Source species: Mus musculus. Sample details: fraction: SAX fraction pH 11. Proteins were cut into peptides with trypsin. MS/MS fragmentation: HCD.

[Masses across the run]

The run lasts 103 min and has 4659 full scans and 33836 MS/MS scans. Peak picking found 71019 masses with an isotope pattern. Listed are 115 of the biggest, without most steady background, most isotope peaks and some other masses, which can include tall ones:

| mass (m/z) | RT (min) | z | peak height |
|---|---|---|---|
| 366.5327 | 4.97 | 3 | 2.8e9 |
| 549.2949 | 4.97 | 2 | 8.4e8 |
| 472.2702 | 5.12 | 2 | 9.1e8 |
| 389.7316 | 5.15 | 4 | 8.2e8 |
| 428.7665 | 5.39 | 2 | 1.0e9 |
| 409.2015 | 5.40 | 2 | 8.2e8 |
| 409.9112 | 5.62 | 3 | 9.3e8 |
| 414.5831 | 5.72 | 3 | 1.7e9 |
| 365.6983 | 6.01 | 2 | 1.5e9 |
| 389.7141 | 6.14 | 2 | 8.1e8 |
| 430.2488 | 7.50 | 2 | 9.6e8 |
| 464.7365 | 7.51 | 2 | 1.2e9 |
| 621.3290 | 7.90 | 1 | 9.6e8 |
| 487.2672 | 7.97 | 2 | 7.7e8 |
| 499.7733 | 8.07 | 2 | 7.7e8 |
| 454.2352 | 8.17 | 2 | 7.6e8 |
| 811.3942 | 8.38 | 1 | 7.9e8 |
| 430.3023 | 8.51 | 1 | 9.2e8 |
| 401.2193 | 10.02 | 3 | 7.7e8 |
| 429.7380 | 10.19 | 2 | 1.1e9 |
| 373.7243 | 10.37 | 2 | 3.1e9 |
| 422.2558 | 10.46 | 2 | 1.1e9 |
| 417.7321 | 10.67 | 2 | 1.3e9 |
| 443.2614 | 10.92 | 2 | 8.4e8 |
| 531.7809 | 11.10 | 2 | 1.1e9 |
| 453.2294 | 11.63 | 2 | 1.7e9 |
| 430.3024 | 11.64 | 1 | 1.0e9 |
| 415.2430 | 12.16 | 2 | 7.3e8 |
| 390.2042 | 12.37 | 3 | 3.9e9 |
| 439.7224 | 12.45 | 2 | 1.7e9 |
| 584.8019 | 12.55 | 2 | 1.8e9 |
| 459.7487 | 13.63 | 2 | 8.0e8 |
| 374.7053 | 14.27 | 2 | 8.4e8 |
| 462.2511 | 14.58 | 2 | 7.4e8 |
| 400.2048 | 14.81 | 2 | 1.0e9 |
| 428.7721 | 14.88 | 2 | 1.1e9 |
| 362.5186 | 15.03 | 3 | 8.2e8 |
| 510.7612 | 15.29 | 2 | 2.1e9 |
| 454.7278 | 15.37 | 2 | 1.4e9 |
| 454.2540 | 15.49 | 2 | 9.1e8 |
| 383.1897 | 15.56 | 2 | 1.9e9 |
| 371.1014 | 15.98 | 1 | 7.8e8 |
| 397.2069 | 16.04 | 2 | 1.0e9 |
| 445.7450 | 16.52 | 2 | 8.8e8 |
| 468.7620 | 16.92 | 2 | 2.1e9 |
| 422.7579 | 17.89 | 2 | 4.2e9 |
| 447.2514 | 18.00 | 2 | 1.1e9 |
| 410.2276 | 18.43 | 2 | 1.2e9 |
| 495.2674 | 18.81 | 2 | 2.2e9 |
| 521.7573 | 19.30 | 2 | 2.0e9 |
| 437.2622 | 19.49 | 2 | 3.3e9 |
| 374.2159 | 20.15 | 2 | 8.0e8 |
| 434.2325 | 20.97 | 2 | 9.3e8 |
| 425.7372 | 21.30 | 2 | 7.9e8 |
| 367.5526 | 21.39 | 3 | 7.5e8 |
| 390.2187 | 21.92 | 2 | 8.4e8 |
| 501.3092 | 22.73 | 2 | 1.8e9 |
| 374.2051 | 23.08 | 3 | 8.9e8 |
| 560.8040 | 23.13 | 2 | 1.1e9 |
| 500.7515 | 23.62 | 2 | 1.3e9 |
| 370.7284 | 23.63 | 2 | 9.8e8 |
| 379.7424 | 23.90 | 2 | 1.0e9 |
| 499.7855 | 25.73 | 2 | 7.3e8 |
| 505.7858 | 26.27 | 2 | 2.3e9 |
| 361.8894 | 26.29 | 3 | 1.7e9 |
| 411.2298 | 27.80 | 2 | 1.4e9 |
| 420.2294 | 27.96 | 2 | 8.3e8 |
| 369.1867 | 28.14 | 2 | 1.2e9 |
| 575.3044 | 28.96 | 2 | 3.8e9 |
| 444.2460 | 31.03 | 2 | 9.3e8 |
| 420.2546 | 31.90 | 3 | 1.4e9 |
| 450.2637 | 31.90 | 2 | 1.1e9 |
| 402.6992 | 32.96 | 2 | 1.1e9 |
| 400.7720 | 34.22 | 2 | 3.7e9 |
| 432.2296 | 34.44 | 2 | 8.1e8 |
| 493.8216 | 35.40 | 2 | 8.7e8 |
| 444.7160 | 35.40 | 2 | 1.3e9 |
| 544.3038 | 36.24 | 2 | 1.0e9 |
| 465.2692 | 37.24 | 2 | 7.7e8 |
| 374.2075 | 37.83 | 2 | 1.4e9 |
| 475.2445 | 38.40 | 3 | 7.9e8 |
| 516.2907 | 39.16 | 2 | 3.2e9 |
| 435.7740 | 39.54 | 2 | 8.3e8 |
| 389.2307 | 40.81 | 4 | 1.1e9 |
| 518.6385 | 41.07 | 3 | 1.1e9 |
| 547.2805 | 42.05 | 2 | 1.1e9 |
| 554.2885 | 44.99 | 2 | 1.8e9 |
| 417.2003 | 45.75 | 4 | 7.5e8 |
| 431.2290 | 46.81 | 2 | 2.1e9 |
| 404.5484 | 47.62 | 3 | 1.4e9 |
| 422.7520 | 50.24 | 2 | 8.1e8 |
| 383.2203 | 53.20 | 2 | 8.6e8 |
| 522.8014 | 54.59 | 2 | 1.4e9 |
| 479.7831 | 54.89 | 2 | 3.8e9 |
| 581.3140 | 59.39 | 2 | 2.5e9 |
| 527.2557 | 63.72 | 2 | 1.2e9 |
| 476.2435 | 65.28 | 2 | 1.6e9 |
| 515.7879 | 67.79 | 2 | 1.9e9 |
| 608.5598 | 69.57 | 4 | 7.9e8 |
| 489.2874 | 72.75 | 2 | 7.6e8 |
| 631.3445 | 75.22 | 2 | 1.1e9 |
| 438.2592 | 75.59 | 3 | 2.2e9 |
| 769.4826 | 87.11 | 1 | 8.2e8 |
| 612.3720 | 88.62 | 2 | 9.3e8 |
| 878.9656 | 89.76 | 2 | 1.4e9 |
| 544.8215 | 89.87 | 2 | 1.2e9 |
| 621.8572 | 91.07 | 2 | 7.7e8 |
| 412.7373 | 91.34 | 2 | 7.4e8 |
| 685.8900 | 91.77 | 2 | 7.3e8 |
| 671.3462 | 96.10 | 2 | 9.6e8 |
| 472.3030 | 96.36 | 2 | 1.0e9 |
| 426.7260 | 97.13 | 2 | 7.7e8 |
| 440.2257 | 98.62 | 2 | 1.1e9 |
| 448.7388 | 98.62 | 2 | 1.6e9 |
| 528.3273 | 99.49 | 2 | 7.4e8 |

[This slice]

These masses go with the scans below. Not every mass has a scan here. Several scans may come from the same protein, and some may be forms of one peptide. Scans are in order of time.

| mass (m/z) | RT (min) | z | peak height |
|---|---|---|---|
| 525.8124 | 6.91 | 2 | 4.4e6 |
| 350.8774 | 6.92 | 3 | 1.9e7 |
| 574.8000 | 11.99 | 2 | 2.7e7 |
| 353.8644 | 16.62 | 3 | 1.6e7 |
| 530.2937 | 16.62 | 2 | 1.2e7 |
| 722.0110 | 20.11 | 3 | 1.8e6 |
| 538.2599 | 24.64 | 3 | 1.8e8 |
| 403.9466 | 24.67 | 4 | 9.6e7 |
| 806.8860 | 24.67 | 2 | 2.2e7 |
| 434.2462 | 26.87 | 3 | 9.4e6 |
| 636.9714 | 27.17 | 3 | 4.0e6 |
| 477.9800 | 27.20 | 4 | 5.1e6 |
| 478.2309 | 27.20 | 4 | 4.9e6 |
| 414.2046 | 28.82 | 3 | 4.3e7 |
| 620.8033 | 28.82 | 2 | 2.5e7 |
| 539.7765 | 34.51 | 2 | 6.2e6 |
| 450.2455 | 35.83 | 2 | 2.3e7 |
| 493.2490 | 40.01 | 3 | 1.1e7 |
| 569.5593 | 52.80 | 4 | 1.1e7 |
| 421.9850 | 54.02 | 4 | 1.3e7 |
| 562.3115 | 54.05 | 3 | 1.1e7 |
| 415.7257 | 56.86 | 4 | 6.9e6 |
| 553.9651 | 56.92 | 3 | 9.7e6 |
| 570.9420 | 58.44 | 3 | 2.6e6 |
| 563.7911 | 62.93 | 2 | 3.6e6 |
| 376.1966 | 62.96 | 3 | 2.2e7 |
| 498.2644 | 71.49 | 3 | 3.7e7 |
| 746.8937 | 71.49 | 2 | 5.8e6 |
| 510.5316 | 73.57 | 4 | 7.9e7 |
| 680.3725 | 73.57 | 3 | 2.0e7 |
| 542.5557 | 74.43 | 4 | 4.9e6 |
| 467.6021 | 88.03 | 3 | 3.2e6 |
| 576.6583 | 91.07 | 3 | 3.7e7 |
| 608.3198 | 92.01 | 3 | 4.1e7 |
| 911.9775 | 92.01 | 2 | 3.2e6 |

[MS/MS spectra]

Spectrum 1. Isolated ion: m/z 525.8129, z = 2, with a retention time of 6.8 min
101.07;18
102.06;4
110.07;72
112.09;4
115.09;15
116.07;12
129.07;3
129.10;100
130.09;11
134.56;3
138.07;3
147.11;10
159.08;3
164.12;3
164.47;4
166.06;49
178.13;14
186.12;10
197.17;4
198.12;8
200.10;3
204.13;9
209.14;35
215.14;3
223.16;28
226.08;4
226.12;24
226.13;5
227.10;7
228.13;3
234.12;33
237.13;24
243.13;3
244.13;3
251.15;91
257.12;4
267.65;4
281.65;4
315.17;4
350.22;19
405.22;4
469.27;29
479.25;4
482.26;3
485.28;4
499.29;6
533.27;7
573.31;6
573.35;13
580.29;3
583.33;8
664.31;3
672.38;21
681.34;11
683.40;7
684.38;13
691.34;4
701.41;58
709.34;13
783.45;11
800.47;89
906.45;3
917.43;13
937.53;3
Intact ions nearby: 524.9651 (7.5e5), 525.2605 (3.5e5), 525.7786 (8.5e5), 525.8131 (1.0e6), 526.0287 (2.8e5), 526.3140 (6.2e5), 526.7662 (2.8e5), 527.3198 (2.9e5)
Fragment ions: y1 +K (147.11), y5 (573.35), y6 +Q (701.41), y7 +V (800.47), y8 +H (937.53), y8++ (469.27), b2 +IH (251.15), b3 +V (350.22), y1-H2O (129.10), y1-NH3 (130.09), y4-NH3 (485.28), y6-NH3 (684.38), y7-NH3 (783.45), a2 (223.16), internal-QA (200.10), internal-HV-CO (209.14), internal-VQ (228.13), internal-HV (237.13), imm(Q) (101.07), imm(H) (110.07), imm(R-NH3) (112.09)
Hits:
1. IHVQAQRAK	0.99
From: SRA stem-loop-interacting RNA-binding protein, mitochondrial (Slirp, Q9D8T7)
Probable co-eluting peptide: KIEGAQNQGKKPEGTSNQGK/4 at m/z 525.53, with y2 (204.13), b5 (499.29), y5 (533.27), y7 (691.34), y9 (917.43)

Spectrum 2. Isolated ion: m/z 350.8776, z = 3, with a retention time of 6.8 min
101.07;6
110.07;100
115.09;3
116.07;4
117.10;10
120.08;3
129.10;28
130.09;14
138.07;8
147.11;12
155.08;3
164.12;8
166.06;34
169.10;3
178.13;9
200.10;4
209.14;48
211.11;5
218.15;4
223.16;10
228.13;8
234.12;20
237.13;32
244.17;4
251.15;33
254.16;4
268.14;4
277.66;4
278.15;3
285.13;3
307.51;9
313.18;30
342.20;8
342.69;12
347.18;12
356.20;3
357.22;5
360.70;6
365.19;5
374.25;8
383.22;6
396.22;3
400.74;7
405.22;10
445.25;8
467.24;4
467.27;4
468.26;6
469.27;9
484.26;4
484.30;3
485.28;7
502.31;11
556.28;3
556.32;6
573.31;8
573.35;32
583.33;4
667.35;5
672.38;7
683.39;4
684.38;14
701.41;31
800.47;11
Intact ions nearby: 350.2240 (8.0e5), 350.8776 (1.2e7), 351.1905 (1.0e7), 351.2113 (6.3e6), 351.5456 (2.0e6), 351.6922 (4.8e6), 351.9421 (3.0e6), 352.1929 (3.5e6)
The same neutral mass as scan 1, in a different charge state and at about the same time. Recurring here: that scan's b2, y1, y5, y6, y7 and y8++.
Fragment ions: y1 +K (147.11), y2 +A (218.15), y3 +R (374.25), y4 +Q (502.31), y5 +A (573.35), y6 +Q (701.41), y7 +V (800.47), y7++ (400.74), y8++ +H (469.27), y8+++ (313.18), b2 +IH (251.15), y1-H2O (129.10), y1-NH3 (130.09), y3-NH3 (357.22), y4-H2O (484.30), y4-NH3 (485.28), y5-NH3 (556.32), y6-NH3 (684.38), y6-NH3++ (342.69), a2 (223.16), internal-QA (200.10), internal-HV-CO (209.14), internal-VQ (228.13), internal-HV (237.13), internal-AQR (356.20), internal-HVQ (365.19), internal-QAQR (484.26), imm(Q) (101.07), imm(H) (110.07)
Hits:
1. IHVQAQRAK	0.99
From: SRA stem-loop-interacting RNA-binding protein, mitochondrial (Slirp, Q9D8T7)

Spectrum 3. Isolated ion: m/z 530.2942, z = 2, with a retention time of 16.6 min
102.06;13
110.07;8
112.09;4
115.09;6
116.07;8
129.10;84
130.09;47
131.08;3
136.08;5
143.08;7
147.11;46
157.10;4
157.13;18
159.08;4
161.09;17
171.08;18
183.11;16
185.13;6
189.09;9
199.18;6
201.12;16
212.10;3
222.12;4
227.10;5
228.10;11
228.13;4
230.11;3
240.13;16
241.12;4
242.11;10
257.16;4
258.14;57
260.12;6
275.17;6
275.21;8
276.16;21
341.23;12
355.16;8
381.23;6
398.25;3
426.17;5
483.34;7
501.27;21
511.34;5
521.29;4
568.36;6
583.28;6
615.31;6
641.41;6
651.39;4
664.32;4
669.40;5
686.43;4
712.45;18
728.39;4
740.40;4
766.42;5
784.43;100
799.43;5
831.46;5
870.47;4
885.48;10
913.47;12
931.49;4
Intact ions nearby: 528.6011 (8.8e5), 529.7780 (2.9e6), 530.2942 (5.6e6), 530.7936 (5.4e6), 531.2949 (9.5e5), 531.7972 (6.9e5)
Fragment ions: y1 +K (147.11), y2 +E (276.16), b2 +AI (185.13), b3 +R (341.23), b4 +G (398.25), b5 +L (511.34), b6 +G (568.36), b7 +T (669.40), b8 +D (784.43), b9 +E (913.47), y1-H2O (129.10), y1-NH3 (130.09), y2-H2O (258.14), b4-NH3 (381.23), b7-H2O (651.39), b8-H2O (766.42), a2 (157.13), a5 (483.34), a7 (641.41), a9 (885.48), prec-H2O++ (521.29), internal-GT-CO (131.08), internal-GT (159.08), internal-GLG (228.13), imm(E) (102.06), imm(R-NH3) (112.09)
Hits:
1. AIRGLGTDEK	0.99
From: Annexin A3 (Anxa3, O35639)

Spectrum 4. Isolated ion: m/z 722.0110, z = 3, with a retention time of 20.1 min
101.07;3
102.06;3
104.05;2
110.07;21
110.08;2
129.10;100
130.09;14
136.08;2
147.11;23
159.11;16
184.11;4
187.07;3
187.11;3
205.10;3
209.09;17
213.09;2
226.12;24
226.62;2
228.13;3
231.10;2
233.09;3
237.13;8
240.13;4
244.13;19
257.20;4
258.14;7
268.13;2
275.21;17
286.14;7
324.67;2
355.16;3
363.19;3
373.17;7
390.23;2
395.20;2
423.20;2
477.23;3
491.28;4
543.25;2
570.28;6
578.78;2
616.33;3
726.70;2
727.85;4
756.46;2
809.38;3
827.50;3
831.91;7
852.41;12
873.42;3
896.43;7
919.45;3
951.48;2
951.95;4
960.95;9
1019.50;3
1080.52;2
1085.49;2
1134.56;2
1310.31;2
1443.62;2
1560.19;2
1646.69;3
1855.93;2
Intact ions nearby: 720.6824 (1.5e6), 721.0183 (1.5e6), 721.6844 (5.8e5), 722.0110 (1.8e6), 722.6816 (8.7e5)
Fragment ions: y1 +K (147.11), y2 +K (275.21), y3 +D (390.23), y4 +T (491.28), y7 +TME (852.41), y8 +V (951.48), y9 +E (1080.52), y14++ (831.91), y15++ +E (896.43), y16++ +E (960.95), b2 +DK (244.13), b3 +E (373.17), y1-H2O (129.10), y1-NH3 (130.09), y2-H2O (257.20), y3-NH3++ (187.11), y16-H2O++ (951.95), b2-H2O (226.12), b3-H2O (355.16), internal-EEQR (543.25), imm(Q) (101.07), imm(E) (102.06), imm(M) (104.05)
Hits:
1. DKEEQRPSNEVTMETDKK	0.99
From: Protein FAM114A2 (Fam114a2, Q8VE88)
Probable co-eluting peptide: ADVHTAELQNSEK/2 at m/z 721.35, with b2 (187.07), b3 (286.14), y3 (363.19), b4 (423.20), y4 (477.23), y9 (1019.50)

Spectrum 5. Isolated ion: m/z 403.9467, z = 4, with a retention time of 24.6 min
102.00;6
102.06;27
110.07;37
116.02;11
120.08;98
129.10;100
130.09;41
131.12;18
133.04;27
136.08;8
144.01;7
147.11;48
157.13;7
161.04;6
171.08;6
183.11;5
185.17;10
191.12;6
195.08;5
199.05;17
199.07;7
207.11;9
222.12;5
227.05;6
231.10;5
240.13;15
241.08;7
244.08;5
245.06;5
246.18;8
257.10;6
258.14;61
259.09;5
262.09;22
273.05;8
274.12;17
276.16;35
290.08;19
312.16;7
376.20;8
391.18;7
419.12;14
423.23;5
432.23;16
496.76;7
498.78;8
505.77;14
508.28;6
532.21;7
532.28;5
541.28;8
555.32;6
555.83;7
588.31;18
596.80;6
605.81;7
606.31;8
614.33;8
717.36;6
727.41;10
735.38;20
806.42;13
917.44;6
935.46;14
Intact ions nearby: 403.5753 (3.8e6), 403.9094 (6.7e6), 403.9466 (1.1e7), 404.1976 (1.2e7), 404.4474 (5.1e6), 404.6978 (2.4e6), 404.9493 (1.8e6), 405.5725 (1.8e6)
Fragment ions: y1 +K (147.11), y2 +E (276.16), y3 +D (391.18), y5 +SK (606.31), y7++ +TR (432.23), y8++ +F (505.77), y9++ +A (541.28), y10++ +E (605.81), b2 +IC(cam) (274.12), b4 +EE (532.21), y1-H2O (129.10), y1-NH3 (130.09), y2-H2O (258.14), y7-H2O++ (423.23), y8-H2O++ (496.76), y9-H2O++ (532.28), y10-H2O++ (596.80), internal-EE-CO (231.10), internal-EE-H2O (241.08), internal-EE (259.09), internal-C(cam)E-CO (262.09), internal-C(cam)E (290.08), internal-C(cam)EE (419.12), imm(E) (102.06), imm(F) (120.08), imm(C(cam)) (133.04)
Hits:
1. IC(cam)EEAFTRSKDEK	0.99
From: 2-oxoglutarate dehydrogenase complex component E1 (Ogdh, Q60597)

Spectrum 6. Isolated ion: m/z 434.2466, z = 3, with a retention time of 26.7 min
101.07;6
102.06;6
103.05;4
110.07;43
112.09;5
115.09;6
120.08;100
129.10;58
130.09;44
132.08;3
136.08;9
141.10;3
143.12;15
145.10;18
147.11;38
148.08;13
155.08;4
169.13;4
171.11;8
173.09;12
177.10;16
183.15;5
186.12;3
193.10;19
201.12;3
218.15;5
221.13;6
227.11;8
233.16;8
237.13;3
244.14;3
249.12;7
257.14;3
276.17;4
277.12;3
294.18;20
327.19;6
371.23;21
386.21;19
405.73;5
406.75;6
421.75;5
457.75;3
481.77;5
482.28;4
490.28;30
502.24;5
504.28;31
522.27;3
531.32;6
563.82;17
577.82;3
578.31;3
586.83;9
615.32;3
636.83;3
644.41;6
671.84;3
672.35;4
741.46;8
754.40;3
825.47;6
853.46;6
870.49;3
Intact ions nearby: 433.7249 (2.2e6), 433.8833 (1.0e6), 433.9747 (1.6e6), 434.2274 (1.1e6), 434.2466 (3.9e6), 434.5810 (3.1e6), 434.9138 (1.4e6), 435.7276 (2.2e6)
Fragment ions: y1 +K (147.11), y2 +F (294.18), b2 +SR (244.14), b5 +GSN (502.24), b6 +L (615.32), b7++ +R (386.21), b8 +V (870.49), b9++ +H (504.28), b10++ +F (577.82), y1-H2O (129.10), y1-NH3 (130.09), y2-H2O (276.17), b2-NH3 (227.11), b7-NH3 (754.40), b8-NH3 (853.46), internal-VH (237.13), imm(H) (110.07), imm(R-NH3) (112.09), imm(F) (120.08)
Hits:
1. SRGSNLRVHFK	0.99
From: Large ribosomal subunit protein uL22 (Rpl17, Q9CPR4)

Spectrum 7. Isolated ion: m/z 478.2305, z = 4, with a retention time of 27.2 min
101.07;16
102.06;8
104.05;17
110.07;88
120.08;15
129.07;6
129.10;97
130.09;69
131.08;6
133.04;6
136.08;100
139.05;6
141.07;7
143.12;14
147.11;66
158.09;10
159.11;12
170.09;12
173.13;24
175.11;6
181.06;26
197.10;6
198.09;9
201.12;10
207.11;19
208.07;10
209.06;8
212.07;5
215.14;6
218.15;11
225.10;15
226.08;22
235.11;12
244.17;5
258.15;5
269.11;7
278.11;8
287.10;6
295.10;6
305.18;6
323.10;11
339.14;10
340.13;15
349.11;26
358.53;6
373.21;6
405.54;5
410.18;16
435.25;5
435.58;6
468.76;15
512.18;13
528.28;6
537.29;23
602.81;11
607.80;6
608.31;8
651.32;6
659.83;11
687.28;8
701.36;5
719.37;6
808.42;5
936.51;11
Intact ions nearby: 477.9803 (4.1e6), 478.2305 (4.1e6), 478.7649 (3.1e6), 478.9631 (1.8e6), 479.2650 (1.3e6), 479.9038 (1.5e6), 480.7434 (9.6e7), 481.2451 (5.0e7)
Fragment ions: y1 +K (147.11), y2 +A (218.15), y3 +S (305.18), y9 (936.51), y9++ (468.76), y10++ +H (537.29), y10+++ (358.53), y11++ +M (602.81), y12++ +N (659.83), y1-H2O (129.10), y1-NH3 (130.09), y2-NH3 (201.12), y7-NH3 (719.37), y10-H2O++ (528.28), y12-NH3++ (651.32), b2-H2O (225.10), b2-NH3 (226.08), b3-H2O (339.14), b3-NH3 (340.13), b4-H2O (410.18), b6-H2O (687.28), a1 (101.07), internal-AY-CO (207.11), internal-AY (235.11), internal-MH (269.11), internal-YN (278.11), imm(M) (104.05), imm(H) (110.07), imm(Y) (136.08)
Hits:
1. QNNAYNMHSIRSSTSAK with an M+1 precursor	0.90
From: Serine/threonine-protein phosphatase 2A 56 kDa regulatory subunit alpha isoform (Ppp2r5a, Q6PD03)

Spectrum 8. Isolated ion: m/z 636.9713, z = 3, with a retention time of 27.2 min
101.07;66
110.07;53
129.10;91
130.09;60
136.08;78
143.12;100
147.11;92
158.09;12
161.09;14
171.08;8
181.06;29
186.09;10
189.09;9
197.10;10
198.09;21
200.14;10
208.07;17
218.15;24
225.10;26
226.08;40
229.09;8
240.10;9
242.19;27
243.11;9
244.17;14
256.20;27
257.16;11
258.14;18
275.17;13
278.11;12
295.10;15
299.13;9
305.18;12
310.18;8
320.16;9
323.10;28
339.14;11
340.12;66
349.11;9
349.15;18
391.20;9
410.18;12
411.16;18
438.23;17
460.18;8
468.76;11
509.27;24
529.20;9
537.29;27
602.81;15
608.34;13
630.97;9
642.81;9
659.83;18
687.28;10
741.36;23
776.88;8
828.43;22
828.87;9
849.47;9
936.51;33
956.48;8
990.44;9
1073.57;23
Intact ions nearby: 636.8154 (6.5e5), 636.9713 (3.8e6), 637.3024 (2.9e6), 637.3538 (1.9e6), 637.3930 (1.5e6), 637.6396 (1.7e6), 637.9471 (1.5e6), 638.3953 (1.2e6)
Fragment ions: y1 +K (147.11), y2 +A (218.15), y3 +S (305.18), y8 (849.47), y9 +S (936.51), y9++ (468.76), y10 +H (1073.57), y10++ (537.29), y11++ +M (602.81), y12++ +N (659.83), y13++ +Y (741.36), y14++ +A (776.88), b2 +QN (243.11), y1-H2O (129.10), y1-NH3 (130.09), y2-H2O (200.14), b2-H2O (225.10), b2-NH3 (226.08), b3-H2O (339.14), b3-NH3 (340.12), b4-H2O (410.18), b4-NH3 (411.16), b6-H2O (687.28), a1 (101.07), prec-H2O+++ (630.97), internal-NA-CO (158.09), internal-ST-CO (161.09), internal-ST-H2O (171.08), internal-NA (186.09), internal-ST (189.09), internal-NN (229.09), internal-YN (278.11), internal-NAY (349.15), imm(H) (110.07), imm(Y) (136.08)
Hits:
1. QNNAYNMHSIRSSTSAK	0.99
From: Serine/threonine-protein phosphatase 2A 56 kDa regulatory subunit alpha isoform (Ppp2r5a, Q6PD03)

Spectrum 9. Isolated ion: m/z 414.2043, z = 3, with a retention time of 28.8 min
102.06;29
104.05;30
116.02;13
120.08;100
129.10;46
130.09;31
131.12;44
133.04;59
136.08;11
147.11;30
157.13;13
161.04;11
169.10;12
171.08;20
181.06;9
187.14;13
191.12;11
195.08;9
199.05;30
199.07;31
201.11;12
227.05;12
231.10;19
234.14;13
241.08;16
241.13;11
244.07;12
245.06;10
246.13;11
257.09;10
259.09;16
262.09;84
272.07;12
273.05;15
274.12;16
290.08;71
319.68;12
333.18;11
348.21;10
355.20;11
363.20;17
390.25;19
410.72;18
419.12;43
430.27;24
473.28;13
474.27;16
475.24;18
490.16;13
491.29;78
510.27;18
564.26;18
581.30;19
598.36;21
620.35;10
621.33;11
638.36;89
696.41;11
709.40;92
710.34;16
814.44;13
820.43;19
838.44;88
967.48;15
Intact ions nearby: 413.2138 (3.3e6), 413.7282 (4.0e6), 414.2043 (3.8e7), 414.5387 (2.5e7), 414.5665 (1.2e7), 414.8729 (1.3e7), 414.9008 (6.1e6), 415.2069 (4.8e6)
Against scan 5, the neutral mass is about 372.17 Da lighter. Recurring here: that scan's b2 and y1. Moved by the same mass, divided by the ion's charge: scan 5's y5 to 234.14 (y2 here), y8++ to 319.68 (y5++ here), y9++ to 355.20 (y6++ here).
Fragment ions: y1 +K (147.11), y2 +S (234.14), y3 +R (390.25), y4 +T (491.29), y5 +F (638.36), y5++ (319.68), y6 +A (709.40), y6++ (355.20), y7 +E (838.44), y8 +E (967.48), y9++ +C(cam) (564.26), b2 +IC(cam) (274.12), y1-H2O (129.10), y1-NH3 (130.09), y4-H2O (473.28), y4-NH3 (474.27), y5-H2O (620.35), y5-NH3 (621.33), y7-H2O (820.43), y7-H2O++ (410.72), y8-H2O++ (475.24), a2 (246.13), internal-EE-CO (231.10), internal-EE-H2O (241.08), internal-EE (259.09), internal-C(cam)E-CO (262.09), internal-C(cam)E-H2O (272.07), internal-C(cam)E (290.08), internal-C(cam)EE (419.12), internal-C(cam)EEA (490.16), imm(E) (102.06), imm(F) (120.08), imm(C(cam)) (133.04)
Hits:
1. IC(cam)EEAFTRSK	0.99
From: 2-oxoglutarate dehydrogenase complex component E1 (Ogdh, Q60597)

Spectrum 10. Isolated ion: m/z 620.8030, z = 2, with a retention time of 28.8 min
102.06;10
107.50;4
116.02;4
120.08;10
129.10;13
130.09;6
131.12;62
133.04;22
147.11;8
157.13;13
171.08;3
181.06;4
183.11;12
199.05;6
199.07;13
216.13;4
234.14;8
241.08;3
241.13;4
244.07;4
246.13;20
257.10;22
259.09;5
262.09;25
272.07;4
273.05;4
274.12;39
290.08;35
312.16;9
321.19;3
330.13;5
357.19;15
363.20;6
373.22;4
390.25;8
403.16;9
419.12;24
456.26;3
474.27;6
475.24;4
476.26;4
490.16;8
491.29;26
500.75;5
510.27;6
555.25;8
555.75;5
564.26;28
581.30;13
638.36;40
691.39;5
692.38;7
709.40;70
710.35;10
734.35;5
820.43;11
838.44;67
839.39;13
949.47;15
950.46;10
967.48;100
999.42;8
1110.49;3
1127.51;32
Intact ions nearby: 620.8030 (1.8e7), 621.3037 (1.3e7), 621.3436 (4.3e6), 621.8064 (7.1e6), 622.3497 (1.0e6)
The same neutral mass as scan 9, in a different charge state and at about the same time. The peaks in common include scan 9's y2, y3, y4, y5, y6, y7, y8 and y9++.
Fragment ions: y1 +K (147.11), y2 +S (234.14), y3 +R (390.25), y4 +T (491.29), y5 +F (638.36), y6 +A (709.40), y7 +E (838.44), y8 +E (967.48), y9 +C(cam) (1127.51), y9++ (564.26), b2 +IC(cam) (274.12), b3 +E (403.16), y1-H2O (129.10), y1-NH3 (130.09), y2-H2O (216.13), y3-NH3 (373.22), y4-NH3 (474.27), y6-H2O (691.39), y6-NH3 (692.38), y7-H2O (820.43), y8-H2O (949.47), y8-NH3 (950.46), y8-H2O++ (475.24), y9-NH3 (1110.49), y9-H2O++ (555.25), y9-NH3++ (555.75), a2 (246.13), internal-EE-H2O (241.08), internal-EE (259.09), internal-C(cam)E-CO (262.09), internal-C(cam)E-H2O (272.07), internal-C(cam)E (290.08), internal-EEA (330.13), internal-C(cam)EE (419.12), internal-AFTR (476.26), internal-C(cam)EEA (490.16), imm(E) (102.06), imm(F) (120.08), imm(C(cam)) (133.04)
Hits:
1. IC(cam)EEAFTRSK	0.99
From: 2-oxoglutarate dehydrogenase complex component E1 (Ogdh, Q60597)

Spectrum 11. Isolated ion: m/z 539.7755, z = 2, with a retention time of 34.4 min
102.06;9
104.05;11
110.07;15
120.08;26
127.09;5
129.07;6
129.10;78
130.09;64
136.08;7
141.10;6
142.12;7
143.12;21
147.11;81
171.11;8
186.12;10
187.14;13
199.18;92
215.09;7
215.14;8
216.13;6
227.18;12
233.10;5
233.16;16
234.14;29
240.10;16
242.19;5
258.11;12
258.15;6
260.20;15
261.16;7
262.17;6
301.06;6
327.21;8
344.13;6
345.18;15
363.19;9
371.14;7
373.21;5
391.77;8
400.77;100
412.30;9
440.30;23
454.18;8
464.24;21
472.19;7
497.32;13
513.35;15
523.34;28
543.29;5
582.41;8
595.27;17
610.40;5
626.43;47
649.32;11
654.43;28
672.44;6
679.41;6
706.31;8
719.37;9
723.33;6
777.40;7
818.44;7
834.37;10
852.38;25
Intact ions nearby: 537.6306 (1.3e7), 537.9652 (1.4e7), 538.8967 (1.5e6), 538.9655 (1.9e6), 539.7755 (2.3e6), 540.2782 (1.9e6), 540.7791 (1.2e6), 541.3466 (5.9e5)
Fragment ions: y1 +K (147.11), y2 +S (234.14), y3 +E (363.19), y4 +T (464.24), y5 +M (595.27), y6 +Q (723.33), y7 +E (852.38), b2 +LI (227.18), y1-H2O (129.10), y1-NH3 (130.09), y2-H2O (216.13), y3-H2O (345.18), y6-NH3 (706.31), y7-H2O (834.37), a2 (199.18), imm(E) (102.06), imm(M) (104.05)
Hits:
1. LIEQMTESK	0.99
From: RAD50-interacting protein 1 (Rint1, Q8BZ36)

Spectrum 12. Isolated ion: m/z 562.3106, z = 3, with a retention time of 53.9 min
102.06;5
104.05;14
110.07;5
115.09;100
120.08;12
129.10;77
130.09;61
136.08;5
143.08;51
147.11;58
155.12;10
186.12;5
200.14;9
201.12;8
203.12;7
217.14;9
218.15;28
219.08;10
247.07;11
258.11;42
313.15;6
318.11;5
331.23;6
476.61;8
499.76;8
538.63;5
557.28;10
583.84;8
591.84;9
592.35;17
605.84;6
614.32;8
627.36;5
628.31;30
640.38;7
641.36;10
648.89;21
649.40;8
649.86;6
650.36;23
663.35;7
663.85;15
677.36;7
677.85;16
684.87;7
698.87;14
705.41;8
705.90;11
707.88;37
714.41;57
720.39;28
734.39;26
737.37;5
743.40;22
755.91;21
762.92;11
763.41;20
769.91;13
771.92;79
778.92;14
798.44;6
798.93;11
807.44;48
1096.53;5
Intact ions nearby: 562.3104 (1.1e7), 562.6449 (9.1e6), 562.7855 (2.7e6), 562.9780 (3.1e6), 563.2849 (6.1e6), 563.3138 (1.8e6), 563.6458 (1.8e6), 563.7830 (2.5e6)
Fragment ions: y1 +K (147.11), y2 +A (218.15), y3 +L (331.23), y11++ (592.35), y12++ +L (648.89), y13++ +M (714.41), y13+++ (476.61), y14++ +D (771.92), y15++ +A (807.44), y15+++ (538.63), b2 +AA (143.08), b3 +D (258.11), b12++ (628.31), b13++ +V (677.85), b14++ +L (734.39), b15++ +A (769.91), y1-H2O (129.10), y1-NH3 (130.09), y2-H2O (200.14), y2-NH3 (201.12), y11-NH3++ (583.84), y12-NH3++ (640.38), y13-H2O++ (705.41), y13-NH3++ (705.90), y14-H2O++ (762.92), y14-NH3++ (763.41), y15-H2O++ (798.44), y15-NH3++ (798.93), a2 (115.09), internal-DM-CO (219.08), internal-DM (247.07), internal-ADM (318.11), imm(E) (102.06), imm(M) (104.05)
Hits:
1. AADMLSGPRRAEVLAK	0.99
From: Delta-1-pyrroline-5-carboxylate dehydrogenase, mitochondrial (Aldh4a1, Q8CHT0)

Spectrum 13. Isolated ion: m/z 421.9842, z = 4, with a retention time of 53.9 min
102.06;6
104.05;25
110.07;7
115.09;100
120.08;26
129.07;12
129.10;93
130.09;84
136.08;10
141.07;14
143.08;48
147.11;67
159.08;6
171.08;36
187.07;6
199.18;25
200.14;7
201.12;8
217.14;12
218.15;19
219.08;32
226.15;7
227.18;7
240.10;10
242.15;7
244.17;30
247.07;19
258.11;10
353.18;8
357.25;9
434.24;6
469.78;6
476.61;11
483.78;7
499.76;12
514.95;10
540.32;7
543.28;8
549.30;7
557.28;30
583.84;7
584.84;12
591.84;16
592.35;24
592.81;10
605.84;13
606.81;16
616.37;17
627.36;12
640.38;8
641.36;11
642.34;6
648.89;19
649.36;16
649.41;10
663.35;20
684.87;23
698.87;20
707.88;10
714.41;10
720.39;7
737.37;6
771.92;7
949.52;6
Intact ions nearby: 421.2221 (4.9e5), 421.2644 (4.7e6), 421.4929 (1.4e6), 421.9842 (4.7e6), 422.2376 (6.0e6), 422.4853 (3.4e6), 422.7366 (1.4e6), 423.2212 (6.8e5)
Same neutral mass as scan 12, in a different charge state and at about the same time. The peaks in common include scan 12's b3, y1, y2, y11++, y12++, y13++, y13+++ and y14++.
Fragment ions: y1 +K (147.11), y2 +A (218.15), y11++ (592.35), y12++ +L (648.89), y13++ +M (714.41), y13+++ (476.61), y14++ +D (771.92), y14+++ (514.95), b2 +AA (143.08), b3 +D (258.11), y1-H2O (129.10), y1-NH3 (130.09), y2-H2O (200.14), y2-NH3 (201.12), y10-NH3++ (540.32), y11-NH3++ (583.84), y12-NH3++ (640.38), b3-H2O (240.10), a2 (115.09), internal-AD-CO (159.08), internal-AD (187.07), internal-DM-CO (219.08), internal-DM (247.07), imm(E) (102.06), imm(M) (104.05)
Hits:
1. AADMLSGPRRAEVLAK	0.90
From: Delta-1-pyrroline-5-carboxylate dehydrogenase, mitochondrial (Aldh4a1, Q8CHT0)

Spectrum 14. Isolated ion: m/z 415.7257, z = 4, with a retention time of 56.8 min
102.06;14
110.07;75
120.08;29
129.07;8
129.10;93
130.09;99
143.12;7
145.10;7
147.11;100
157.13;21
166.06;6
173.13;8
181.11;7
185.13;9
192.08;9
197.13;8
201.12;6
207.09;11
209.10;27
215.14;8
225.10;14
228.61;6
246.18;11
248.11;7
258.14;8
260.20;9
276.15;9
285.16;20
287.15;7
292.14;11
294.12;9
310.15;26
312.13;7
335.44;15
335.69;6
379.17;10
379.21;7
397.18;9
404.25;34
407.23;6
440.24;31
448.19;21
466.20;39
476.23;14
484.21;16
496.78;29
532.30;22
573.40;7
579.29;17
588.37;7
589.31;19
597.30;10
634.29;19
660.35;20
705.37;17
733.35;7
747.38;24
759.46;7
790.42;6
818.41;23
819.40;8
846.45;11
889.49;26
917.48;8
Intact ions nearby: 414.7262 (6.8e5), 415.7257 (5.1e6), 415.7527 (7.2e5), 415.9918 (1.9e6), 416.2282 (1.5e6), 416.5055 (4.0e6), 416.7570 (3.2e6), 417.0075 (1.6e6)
Fragment ions: y1 +K (147.11), y2 +V (246.18), y4 +TG (404.25), y8++ (440.24), y9++ +L (496.78), y10++ +A (532.30), b3 +TAH (310.15), b4 +S (397.18), b5 +S (484.21), b6 +L (597.30), y1-H2O (129.10), y1-NH3 (130.09), b3-H2O (292.14), b4-H2O (379.17), b5-H2O (466.20), b6-H2O (579.29), a2 (145.10), internal-LA-CO (157.13), internal-SL-CO (173.13), internal-AH-CO (181.11), internal-LA (185.13), internal-SL (201.12), internal-HS-H2O (207.09), internal-AH (209.10), internal-HS (225.10), internal-TGV (258.14), internal-HSS-H2O (294.12), internal-HSS (312.13), internal-FRGD (476.23), imm(H) (110.07), imm(F) (120.08)
Hits:
1. TAHSSLALFRGDTGVK	0.99
From: SPRY domain-containing protein 4 (Spryd4, Q91WK1)

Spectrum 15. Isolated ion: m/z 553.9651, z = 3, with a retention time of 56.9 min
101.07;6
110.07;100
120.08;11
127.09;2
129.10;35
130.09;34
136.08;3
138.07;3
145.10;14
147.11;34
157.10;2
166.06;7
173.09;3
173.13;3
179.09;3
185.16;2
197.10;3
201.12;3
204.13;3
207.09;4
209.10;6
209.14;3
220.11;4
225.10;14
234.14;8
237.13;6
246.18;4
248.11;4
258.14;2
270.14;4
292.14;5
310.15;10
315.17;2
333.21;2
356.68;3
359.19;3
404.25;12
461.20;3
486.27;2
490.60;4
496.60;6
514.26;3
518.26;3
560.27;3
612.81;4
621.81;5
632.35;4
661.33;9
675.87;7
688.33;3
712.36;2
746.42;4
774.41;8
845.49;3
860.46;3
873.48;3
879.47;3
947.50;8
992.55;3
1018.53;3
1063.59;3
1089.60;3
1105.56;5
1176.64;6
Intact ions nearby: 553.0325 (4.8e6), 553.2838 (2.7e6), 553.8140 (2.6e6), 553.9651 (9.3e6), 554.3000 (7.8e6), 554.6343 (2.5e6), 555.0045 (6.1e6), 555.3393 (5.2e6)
The same neutral mass as scan 14, at another charge and at about the same time. Recurring here: scan 14's b3, y1, y2 and y4.
Fragment ions: y1 +K (147.11), y2 +V (246.18), y4 +TG (404.25), y8 (879.47), y9 +L (992.55), y10 +A (1063.59), y12++ +SL (632.35), y13++ +S (675.87), y14+++ +H (496.60), b2 +TA (173.09), b3 +H (310.15), y1-H2O (129.10), y1-NH3 (130.09), b3-H2O (292.14), a2 (145.10), internal-GV (157.10), internal-SL-CO (173.13), internal-HS-CO (197.10), internal-SL (201.12), internal-HS-H2O (207.09), internal-AH (209.10), internal-HS (225.10), internal-TGV (258.14), internal-SSLA (359.19), imm(H) (110.07), imm(F) (120.08)
Hits:
1. TAHSSLALFRGDTGVK	0.99
From: SPRY domain-containing protein 4 (Spryd4, Q91WK1)

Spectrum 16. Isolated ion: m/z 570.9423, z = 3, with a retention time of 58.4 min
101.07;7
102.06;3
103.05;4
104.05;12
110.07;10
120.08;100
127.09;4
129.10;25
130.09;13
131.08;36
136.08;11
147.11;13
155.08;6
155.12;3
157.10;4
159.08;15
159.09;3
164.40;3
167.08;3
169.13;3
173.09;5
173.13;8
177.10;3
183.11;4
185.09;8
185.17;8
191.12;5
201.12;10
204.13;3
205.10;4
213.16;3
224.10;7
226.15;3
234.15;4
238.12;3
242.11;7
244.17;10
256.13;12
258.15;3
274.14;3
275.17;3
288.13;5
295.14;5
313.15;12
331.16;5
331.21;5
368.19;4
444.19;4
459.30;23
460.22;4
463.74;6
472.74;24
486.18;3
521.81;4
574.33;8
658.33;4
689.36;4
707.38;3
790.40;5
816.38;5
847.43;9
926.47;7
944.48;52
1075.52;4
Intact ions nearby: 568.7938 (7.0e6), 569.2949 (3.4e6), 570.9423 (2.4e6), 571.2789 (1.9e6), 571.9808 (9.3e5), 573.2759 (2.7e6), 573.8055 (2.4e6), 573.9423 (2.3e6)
Fragment ions: y1 +K (147.11), y2 +G (204.13), y4 +VR (459.30), y5 +D (574.33), y6 +D (689.36), y7 +T (790.40), y8 +G (847.43), y9 +P (944.48), y9++ (472.74), y10 +M (1075.52), b2 +SA (159.08), y1-H2O (129.10), y1-NH3 (130.09), y9-H2O (926.47), y9-H2O++ (463.74), b3-H2O (288.13), a2 (131.08), internal-PG-CO (127.09), internal-PG (155.08), internal-TA (173.09), internal-FG-CO (177.10), internal-FG (205.10), internal-PGT-H2O (238.12), internal-PGT (256.13), internal-TTA (274.14), internal-GTTA (331.16), internal-PGTDD (486.18), imm(M) (104.05), imm(F) (120.08)
Hits:
1. SAFGTTAMPGTDDVRGK	0.99
From: Melanophilin (Mlph, Q91V27)

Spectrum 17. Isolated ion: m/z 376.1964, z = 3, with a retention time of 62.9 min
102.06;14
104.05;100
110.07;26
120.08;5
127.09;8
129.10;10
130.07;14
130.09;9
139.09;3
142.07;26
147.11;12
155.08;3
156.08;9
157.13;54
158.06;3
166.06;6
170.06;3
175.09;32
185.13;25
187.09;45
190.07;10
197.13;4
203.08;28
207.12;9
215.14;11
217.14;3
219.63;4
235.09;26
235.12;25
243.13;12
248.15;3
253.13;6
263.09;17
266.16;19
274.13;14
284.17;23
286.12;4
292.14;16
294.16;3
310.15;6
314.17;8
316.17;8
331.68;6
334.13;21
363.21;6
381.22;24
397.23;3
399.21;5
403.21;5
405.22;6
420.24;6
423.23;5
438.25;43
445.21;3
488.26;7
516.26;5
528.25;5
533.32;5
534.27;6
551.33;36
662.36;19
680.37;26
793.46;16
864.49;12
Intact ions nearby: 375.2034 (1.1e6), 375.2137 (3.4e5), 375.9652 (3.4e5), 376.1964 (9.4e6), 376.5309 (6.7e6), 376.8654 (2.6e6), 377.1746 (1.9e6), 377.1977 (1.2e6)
Fragment ions: y1 +K (147.11), y2 +H (284.17), y3 +P (381.22), y4 +G (438.25), y4++ (219.63), y5 +L (551.33), y6 +E (680.37), y7 +L (793.46), y7++ (397.23), y8 +A (864.49), b2 +MM (263.09), b3 +A (334.13), y1-H2O (129.10), y1-NH3 (130.09), y2-H2O (266.16), y3-H2O (363.21), y4-H2O (420.24), y6-H2O (662.36), y6-H2O++ (331.68), a2 (235.09), internal-GP-CO (127.09), internal-GP (155.08), internal-AL-CO (157.13), internal-MA-CO (175.09), internal-AL (185.13), internal-MA (203.08), internal-PH-CO (207.12), internal-LE-CO (215.14), internal-PH (235.12), internal-LE (243.13), internal-GPH (292.14), internal-ALE (314.17), internal-MAL (316.17), internal-LGPH (405.22), internal-MALE (445.21), imm(E) (102.06), imm(M) (104.05), imm(H) (110.07)
Hits:
1. MMALELGPHK	0.99
From: L-xylulose reductase (Dcxr, Q91X52)

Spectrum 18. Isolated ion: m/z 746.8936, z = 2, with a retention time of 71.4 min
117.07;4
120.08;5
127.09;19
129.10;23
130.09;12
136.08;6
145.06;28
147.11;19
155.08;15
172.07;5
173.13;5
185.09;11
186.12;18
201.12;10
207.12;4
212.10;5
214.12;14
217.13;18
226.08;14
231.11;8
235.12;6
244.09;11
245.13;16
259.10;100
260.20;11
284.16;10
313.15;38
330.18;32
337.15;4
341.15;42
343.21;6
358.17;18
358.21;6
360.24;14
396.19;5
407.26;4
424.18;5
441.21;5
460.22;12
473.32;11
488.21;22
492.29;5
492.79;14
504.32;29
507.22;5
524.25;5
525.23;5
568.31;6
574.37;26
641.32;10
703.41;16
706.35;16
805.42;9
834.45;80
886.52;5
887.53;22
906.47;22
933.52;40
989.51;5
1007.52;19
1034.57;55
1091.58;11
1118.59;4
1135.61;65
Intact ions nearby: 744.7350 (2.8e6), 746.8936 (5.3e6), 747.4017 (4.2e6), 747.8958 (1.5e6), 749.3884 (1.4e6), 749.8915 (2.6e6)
Fragment ions: y1 +K (147.11), y3 +GR (360.24), y4 +I (473.32), y5 +T (574.37), y6 +E (703.41), y7 +M (834.45), y8 +V (933.52), y9 +T (1034.57), y10 +T (1135.61), y10++ (568.31), b2 +SG (145.06), b3 +N (259.10), b4 +V (358.17), y1-H2O (129.10), y1-NH3 (130.09), y3-NH3 (343.21), y10-NH3 (1118.59), b4-NH3 (341.15), b5-H2O (441.21), b7-H2O (641.32), a2 (117.07), a3 (231.11), a4 (330.18), internal-GN (172.07), internal-VT-CO (173.13), internal-NV-CO (186.12), internal-VT (201.12), internal-NV (214.12)
Hits:
1. SGNVTTVMETIGRK	0.99
From: Complex I assembly factor ACAD9, mitochondrial (Acad9, Q8JZN5)

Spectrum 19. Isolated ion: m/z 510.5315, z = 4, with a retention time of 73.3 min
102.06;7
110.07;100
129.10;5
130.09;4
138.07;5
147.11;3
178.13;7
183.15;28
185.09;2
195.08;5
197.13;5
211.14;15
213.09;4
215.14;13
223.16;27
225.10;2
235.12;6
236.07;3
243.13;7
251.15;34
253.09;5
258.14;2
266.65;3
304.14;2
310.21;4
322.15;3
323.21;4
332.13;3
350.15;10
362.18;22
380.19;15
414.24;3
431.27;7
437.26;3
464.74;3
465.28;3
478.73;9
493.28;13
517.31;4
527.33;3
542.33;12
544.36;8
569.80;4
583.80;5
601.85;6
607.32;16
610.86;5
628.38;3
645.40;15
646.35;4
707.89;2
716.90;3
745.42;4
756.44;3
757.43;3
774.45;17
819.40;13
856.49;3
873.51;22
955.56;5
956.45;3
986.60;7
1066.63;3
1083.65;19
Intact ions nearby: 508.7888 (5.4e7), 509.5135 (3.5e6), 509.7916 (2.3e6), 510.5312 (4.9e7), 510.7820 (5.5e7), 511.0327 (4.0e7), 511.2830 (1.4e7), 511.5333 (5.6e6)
Fragment ions: y1 +K (147.11), y3 +RQ (431.27), y4 +L (544.36), y5 +T (645.40), y5++ (323.21), y6 +E (774.45), y7 +V (873.51), y7++ (437.26), y8 +I (986.60), y9 +P (1083.65), y9++ (542.33), y10++ +H (610.86), y12++ +PD (716.90), b2 +HL (251.15), b3 +E (380.19), b4 +I (493.28), b5 +N (607.32), b7 +PD (819.40), b8 +H (956.45), b8++ (478.73), b10++ +PI (583.80), y1-H2O (129.10), y1-NH3 (130.09), y2-NH3 (258.14), y3-NH3 (414.24), y4-NH3 (527.33), y5-NH3 (628.38), y6-H2O (756.44), y6-NH3 (757.43), y7-NH3 (856.49), y9-NH3 (1066.63), y10-H2O++ (601.85), y12-H2O++ (707.89), b3-H2O (362.18), a2 (223.16), a4 (465.28), internal-PI-CO (183.15), internal-PD-CO (185.09), internal-TL-H2O (197.13), internal-PI (211.14), internal-PD (213.09), internal-TL (215.14), internal-DH-CO (225.10), internal-HP (235.12), internal-LE (243.13), internal-DH (253.09), internal-PIV (310.21), internal-PDH (350.15), imm(E) (102.06), imm(H) (110.07)
Hits:
1. HLEINPDHPIVETLRQK	0.99
From: Heat shock protein HSP 90-beta (Hsp90ab1, P11499)

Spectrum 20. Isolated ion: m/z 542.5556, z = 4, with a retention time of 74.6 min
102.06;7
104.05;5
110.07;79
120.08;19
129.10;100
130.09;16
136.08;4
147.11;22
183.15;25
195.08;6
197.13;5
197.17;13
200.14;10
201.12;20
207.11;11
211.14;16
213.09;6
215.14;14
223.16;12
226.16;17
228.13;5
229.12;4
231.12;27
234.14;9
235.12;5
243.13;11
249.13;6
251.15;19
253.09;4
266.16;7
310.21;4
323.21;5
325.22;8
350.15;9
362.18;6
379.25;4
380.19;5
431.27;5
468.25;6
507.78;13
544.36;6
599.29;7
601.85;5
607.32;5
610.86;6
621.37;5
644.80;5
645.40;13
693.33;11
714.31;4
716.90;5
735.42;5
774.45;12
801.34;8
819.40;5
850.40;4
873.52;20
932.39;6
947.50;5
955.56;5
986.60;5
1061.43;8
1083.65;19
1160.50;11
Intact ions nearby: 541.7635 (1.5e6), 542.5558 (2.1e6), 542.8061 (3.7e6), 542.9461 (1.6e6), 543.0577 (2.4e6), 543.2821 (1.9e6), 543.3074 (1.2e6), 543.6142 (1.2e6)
Against scan 19, the neutral mass is about 128.10 Da heavier. Recurring here: scan 19's y5, y5++, y6, y7, y8, y9, y10++ and y12++. Moved by the same mass: scan 19's b2 to 379.25 (b3 here), b4 to 621.37 (b5 here), b5 to 735.42 (b6 here), b7 to 947.50 (b8 here).
Fragment ions: y1 +K (147.11), y3 +RQ (431.27), y4 +L (544.36), y5 +T (645.40), y5++ (323.21), y6 +E (774.45), y7 +V (873.52), y8 +I (986.60), y9 +P (1083.65), y10++ +H (610.86), y12++ +PD (716.90), b2 +KH (266.16), b3 +L (379.25), b5 +EI (621.37), b6 +N (735.42), b8 +PD (947.50), y1-H2O (129.10), y1-NH3 (130.09), y10-H2O++ (601.85), b2-NH3 (249.13), internal-PIV (310.21), internal-PDH (350.15), internal-HLE-H2O (362.18), internal-HLE (380.19), imm(E) (102.06), imm(H) (110.07)
Hits:
1. KHLEINPDHPIVETLRQK	0.99
From: Heat shock protein HSP 90-beta (Hsp90ab1, P11499)

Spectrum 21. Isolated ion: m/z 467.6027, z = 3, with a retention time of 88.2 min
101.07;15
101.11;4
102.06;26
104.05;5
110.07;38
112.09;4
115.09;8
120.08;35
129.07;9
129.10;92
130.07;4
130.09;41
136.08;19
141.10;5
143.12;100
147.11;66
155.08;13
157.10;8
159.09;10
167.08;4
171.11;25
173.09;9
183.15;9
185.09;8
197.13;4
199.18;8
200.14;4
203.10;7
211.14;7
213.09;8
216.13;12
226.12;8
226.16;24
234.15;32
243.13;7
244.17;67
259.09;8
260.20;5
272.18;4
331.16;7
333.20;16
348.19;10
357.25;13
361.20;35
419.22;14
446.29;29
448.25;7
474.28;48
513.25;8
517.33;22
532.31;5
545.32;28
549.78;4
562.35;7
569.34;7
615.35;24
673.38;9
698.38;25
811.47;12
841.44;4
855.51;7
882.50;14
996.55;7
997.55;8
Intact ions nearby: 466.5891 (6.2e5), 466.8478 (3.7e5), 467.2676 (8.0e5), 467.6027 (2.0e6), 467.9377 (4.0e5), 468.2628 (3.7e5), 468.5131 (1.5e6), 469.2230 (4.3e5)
Fragment ions: y1 +K (147.11), y2 +P (244.17), y3 +L (357.25), b3 +RGF (361.20), b4 +L (474.28), b5 +A (545.32), b6 +Q (673.38), y1-H2O (129.10), y1-NH3 (130.09), y2-H2O (226.16), a3 (333.20), a4 (446.29), a5 (517.33), imm(Q) (101.07), imm(K) (101.11), imm(E) (102.06), imm(R-NH3) (112.09), imm(F) (120.08)
Hits:
1. RGFLAQEELLPK	0.95
From: Merlin (Nf2, P46662)

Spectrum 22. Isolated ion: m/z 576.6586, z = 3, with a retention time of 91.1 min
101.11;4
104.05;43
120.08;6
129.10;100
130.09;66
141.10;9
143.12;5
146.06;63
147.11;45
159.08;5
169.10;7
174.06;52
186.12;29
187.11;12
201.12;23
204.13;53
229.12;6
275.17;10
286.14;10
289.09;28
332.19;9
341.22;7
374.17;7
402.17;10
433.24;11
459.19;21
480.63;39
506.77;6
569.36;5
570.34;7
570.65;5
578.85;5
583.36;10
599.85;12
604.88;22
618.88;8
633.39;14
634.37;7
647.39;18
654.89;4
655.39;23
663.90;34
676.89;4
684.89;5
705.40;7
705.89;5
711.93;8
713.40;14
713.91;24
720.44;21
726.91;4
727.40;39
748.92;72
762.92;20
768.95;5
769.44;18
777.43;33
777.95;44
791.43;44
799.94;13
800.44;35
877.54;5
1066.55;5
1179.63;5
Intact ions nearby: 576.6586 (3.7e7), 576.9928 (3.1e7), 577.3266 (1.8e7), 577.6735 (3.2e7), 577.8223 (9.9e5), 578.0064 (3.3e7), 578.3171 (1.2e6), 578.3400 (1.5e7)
Fragment ions: y1 +K (147.11), y2 +G (204.13), y3 +A (275.17), y4 +G (332.19), y5 +T (433.24), y12++ (578.85), y14++ +GL (663.90), y15++ +L (720.44), y15+++ (480.63), y16++ +D (777.95), b1 +(ac)-M (174.06), b2 +D (289.09), b3 +L (402.17), b4 +G (459.19), b9++ (506.77), b14++ (727.40), b15++ +A (762.92), b16++ +G (791.43), y1-H2O (129.10), y1-NH3 (130.09), y2-H2O (186.12), y2-NH3 (187.11), y12-NH3++ (570.34), y14-H2O++ (654.89), y14-NH3++ (655.39), y15-NH3++ (711.93), y16-H2O++ (768.95), y16-NH3++ (769.44), b10-NH3 (1066.55), b11-NH3 (1179.63), a1 (146.06), a3 (374.17), prec-H2O+++ (570.65), internal-TG (159.08), internal-VT (201.12), internal-DL (229.12), internal-DLG (286.14), imm(K) (101.11), imm(M) (104.05)
Hits:
1. (ac)-MDLGLAGRRALVTGAGK	0.99
From: L-xylulose reductase (Dcxr, Q91X52)

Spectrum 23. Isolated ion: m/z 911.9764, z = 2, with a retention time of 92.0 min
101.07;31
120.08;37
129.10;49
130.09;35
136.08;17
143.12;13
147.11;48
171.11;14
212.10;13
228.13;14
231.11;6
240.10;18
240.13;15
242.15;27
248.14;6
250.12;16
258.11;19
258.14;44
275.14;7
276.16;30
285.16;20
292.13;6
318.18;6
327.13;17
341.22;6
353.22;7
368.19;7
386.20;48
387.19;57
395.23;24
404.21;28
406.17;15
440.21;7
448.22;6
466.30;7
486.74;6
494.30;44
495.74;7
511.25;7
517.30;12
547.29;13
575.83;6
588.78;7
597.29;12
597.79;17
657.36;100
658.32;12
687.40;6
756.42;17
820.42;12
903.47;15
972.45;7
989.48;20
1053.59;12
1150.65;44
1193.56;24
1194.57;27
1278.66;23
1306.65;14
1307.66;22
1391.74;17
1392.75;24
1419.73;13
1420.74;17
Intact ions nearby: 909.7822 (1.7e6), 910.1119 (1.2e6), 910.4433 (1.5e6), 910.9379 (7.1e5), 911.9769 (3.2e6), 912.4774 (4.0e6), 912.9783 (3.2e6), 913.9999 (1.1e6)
Fragment ions: y1 +K (147.11), y2 +E (276.16), y3 +Q (404.21), y4 +I (517.30), y6 +GL (687.40), b8 (989.48), b10 +FG (1193.56), b10++ (597.29), b11 +L (1306.65), b12 +I (1419.73), y1-H2O (129.10), y1-NH3 (130.09), y2-H2O (258.14), y3-H2O (386.20), y3-NH3 (387.19), b8-NH3 (972.45), b8-NH3++ (486.74), b10-NH3++ (588.78), a1 (101.07), a2 (248.14), a11 (1278.66), a12 (1391.74), prec-NH3++ (903.47), internal-FGL (318.18), imm(F) (120.08), b10++ M+1 (597.79), b10 M+1 (1194.57), b11 M+1 (1307.66), a12 M+1 (1392.75), b12 M+1 (1420.74)
Hits:
1. QFNRNLSEFGLIQEK	0.99
From: Complex I assembly factor ACAD9, mitochondrial (Acad9, Q8JZN5)

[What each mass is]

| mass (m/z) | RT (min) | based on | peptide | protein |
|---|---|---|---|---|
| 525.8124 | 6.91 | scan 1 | IHVQAQRAK | Slirp |
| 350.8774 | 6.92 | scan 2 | IHVQAQRAK | Slirp |
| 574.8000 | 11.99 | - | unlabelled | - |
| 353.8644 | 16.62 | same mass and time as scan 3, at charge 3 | AIRGLGTDEK | Anxa3 |
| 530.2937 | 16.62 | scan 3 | AIRGLGTDEK | Anxa3 |
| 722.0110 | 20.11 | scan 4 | DKEEQRPSNEVTMETDKK | Fam114a2 |
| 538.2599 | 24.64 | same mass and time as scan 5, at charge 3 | IC(cam)EEAFTRSKDEK | Ogdh |
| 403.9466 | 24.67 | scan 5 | IC(cam)EEAFTRSKDEK | Ogdh |
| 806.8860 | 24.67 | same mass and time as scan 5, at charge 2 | IC(cam)EEAFTRSKDEK | Ogdh |
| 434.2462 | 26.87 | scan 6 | SRGSNLRVHFK | Rpl17 |
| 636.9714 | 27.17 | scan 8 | QNNAYNMHSIRSSTSAK | Ppp2r5a |
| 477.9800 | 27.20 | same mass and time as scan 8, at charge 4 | QNNAYNMHSIRSSTSAK | Ppp2r5a |
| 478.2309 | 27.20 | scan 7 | QNNAYNMHSIRSSTSAK with an M+1 precursor | Ppp2r5a |
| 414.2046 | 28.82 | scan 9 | IC(cam)EEAFTRSK | Ogdh |
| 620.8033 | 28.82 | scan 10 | IC(cam)EEAFTRSK | Ogdh |
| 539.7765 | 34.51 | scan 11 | LIEQMTESK | Rint1 |
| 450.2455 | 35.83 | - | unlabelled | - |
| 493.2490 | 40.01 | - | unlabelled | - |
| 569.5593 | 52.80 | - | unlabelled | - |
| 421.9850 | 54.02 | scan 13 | AADMLSGPRRAEVLAK | Aldh4a1 |
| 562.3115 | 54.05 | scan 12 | AADMLSGPRRAEVLAK | Aldh4a1 |
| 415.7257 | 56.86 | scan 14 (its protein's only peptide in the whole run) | TAHSSLALFRGDTGVK | Spryd4 (rests on one peptide) |
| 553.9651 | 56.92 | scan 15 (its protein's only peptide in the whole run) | TAHSSLALFRGDTGVK | Spryd4 (rests on one peptide) |
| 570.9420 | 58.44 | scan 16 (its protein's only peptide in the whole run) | SAFGTTAMPGTDDVRGK | Mlph (rests on one peptide) |
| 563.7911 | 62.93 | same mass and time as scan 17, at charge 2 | MMALELGPHK | Dcxr |
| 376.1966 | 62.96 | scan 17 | MMALELGPHK | Dcxr |
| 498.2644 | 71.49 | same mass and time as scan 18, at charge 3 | SGNVTTVMETIGRK | Acad9 |
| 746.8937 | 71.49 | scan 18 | SGNVTTVMETIGRK | Acad9 |
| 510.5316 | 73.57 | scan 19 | HLEINPDHPIVETLRQK | Hsp90ab1 |
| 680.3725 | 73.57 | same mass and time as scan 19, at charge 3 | HLEINPDHPIVETLRQK | Hsp90ab1 |
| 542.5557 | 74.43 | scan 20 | KHLEINPDHPIVETLRQK | Hsp90ab1 |
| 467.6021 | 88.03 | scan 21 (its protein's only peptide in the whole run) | RGFLAQEELLPK | Nf2 (rests on one peptide) |
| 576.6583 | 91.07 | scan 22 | (ac)-MDLGLAGRRALVTGAGK | Dcxr |
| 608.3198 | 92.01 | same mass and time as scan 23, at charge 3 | QFNRNLSEFGLIQEK | Acad9 |
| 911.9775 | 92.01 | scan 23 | QFNRNLSEFGLIQEK | Acad9 |

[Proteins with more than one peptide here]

- Scans 5, 9 and 10: 2 peptides of 2-oxoglutarate dehydrogenase complex component E1 (Ogdh, Q60597). These scans cover residues 565-577 of its 1023 residues.
- Scans 17 and 22: 2 peptides of L-xylulose reductase (Dcxr, Q91X52). These scans cover residues 1-17 and 162-171 of its 244 residues.
- Scans 18 and 23: 2 peptides of Complex I assembly factor ACAD9, mitochondrial (Acad9, Q8JZN5). These scans cover residues 335-349 and 461-474 of its 625 residues.
- Scans 19 and 20: 2 peptides of Heat shock protein HSP 90-beta (Hsp90ab1, P11499). These scans cover residues 624-641 of its 724 residues.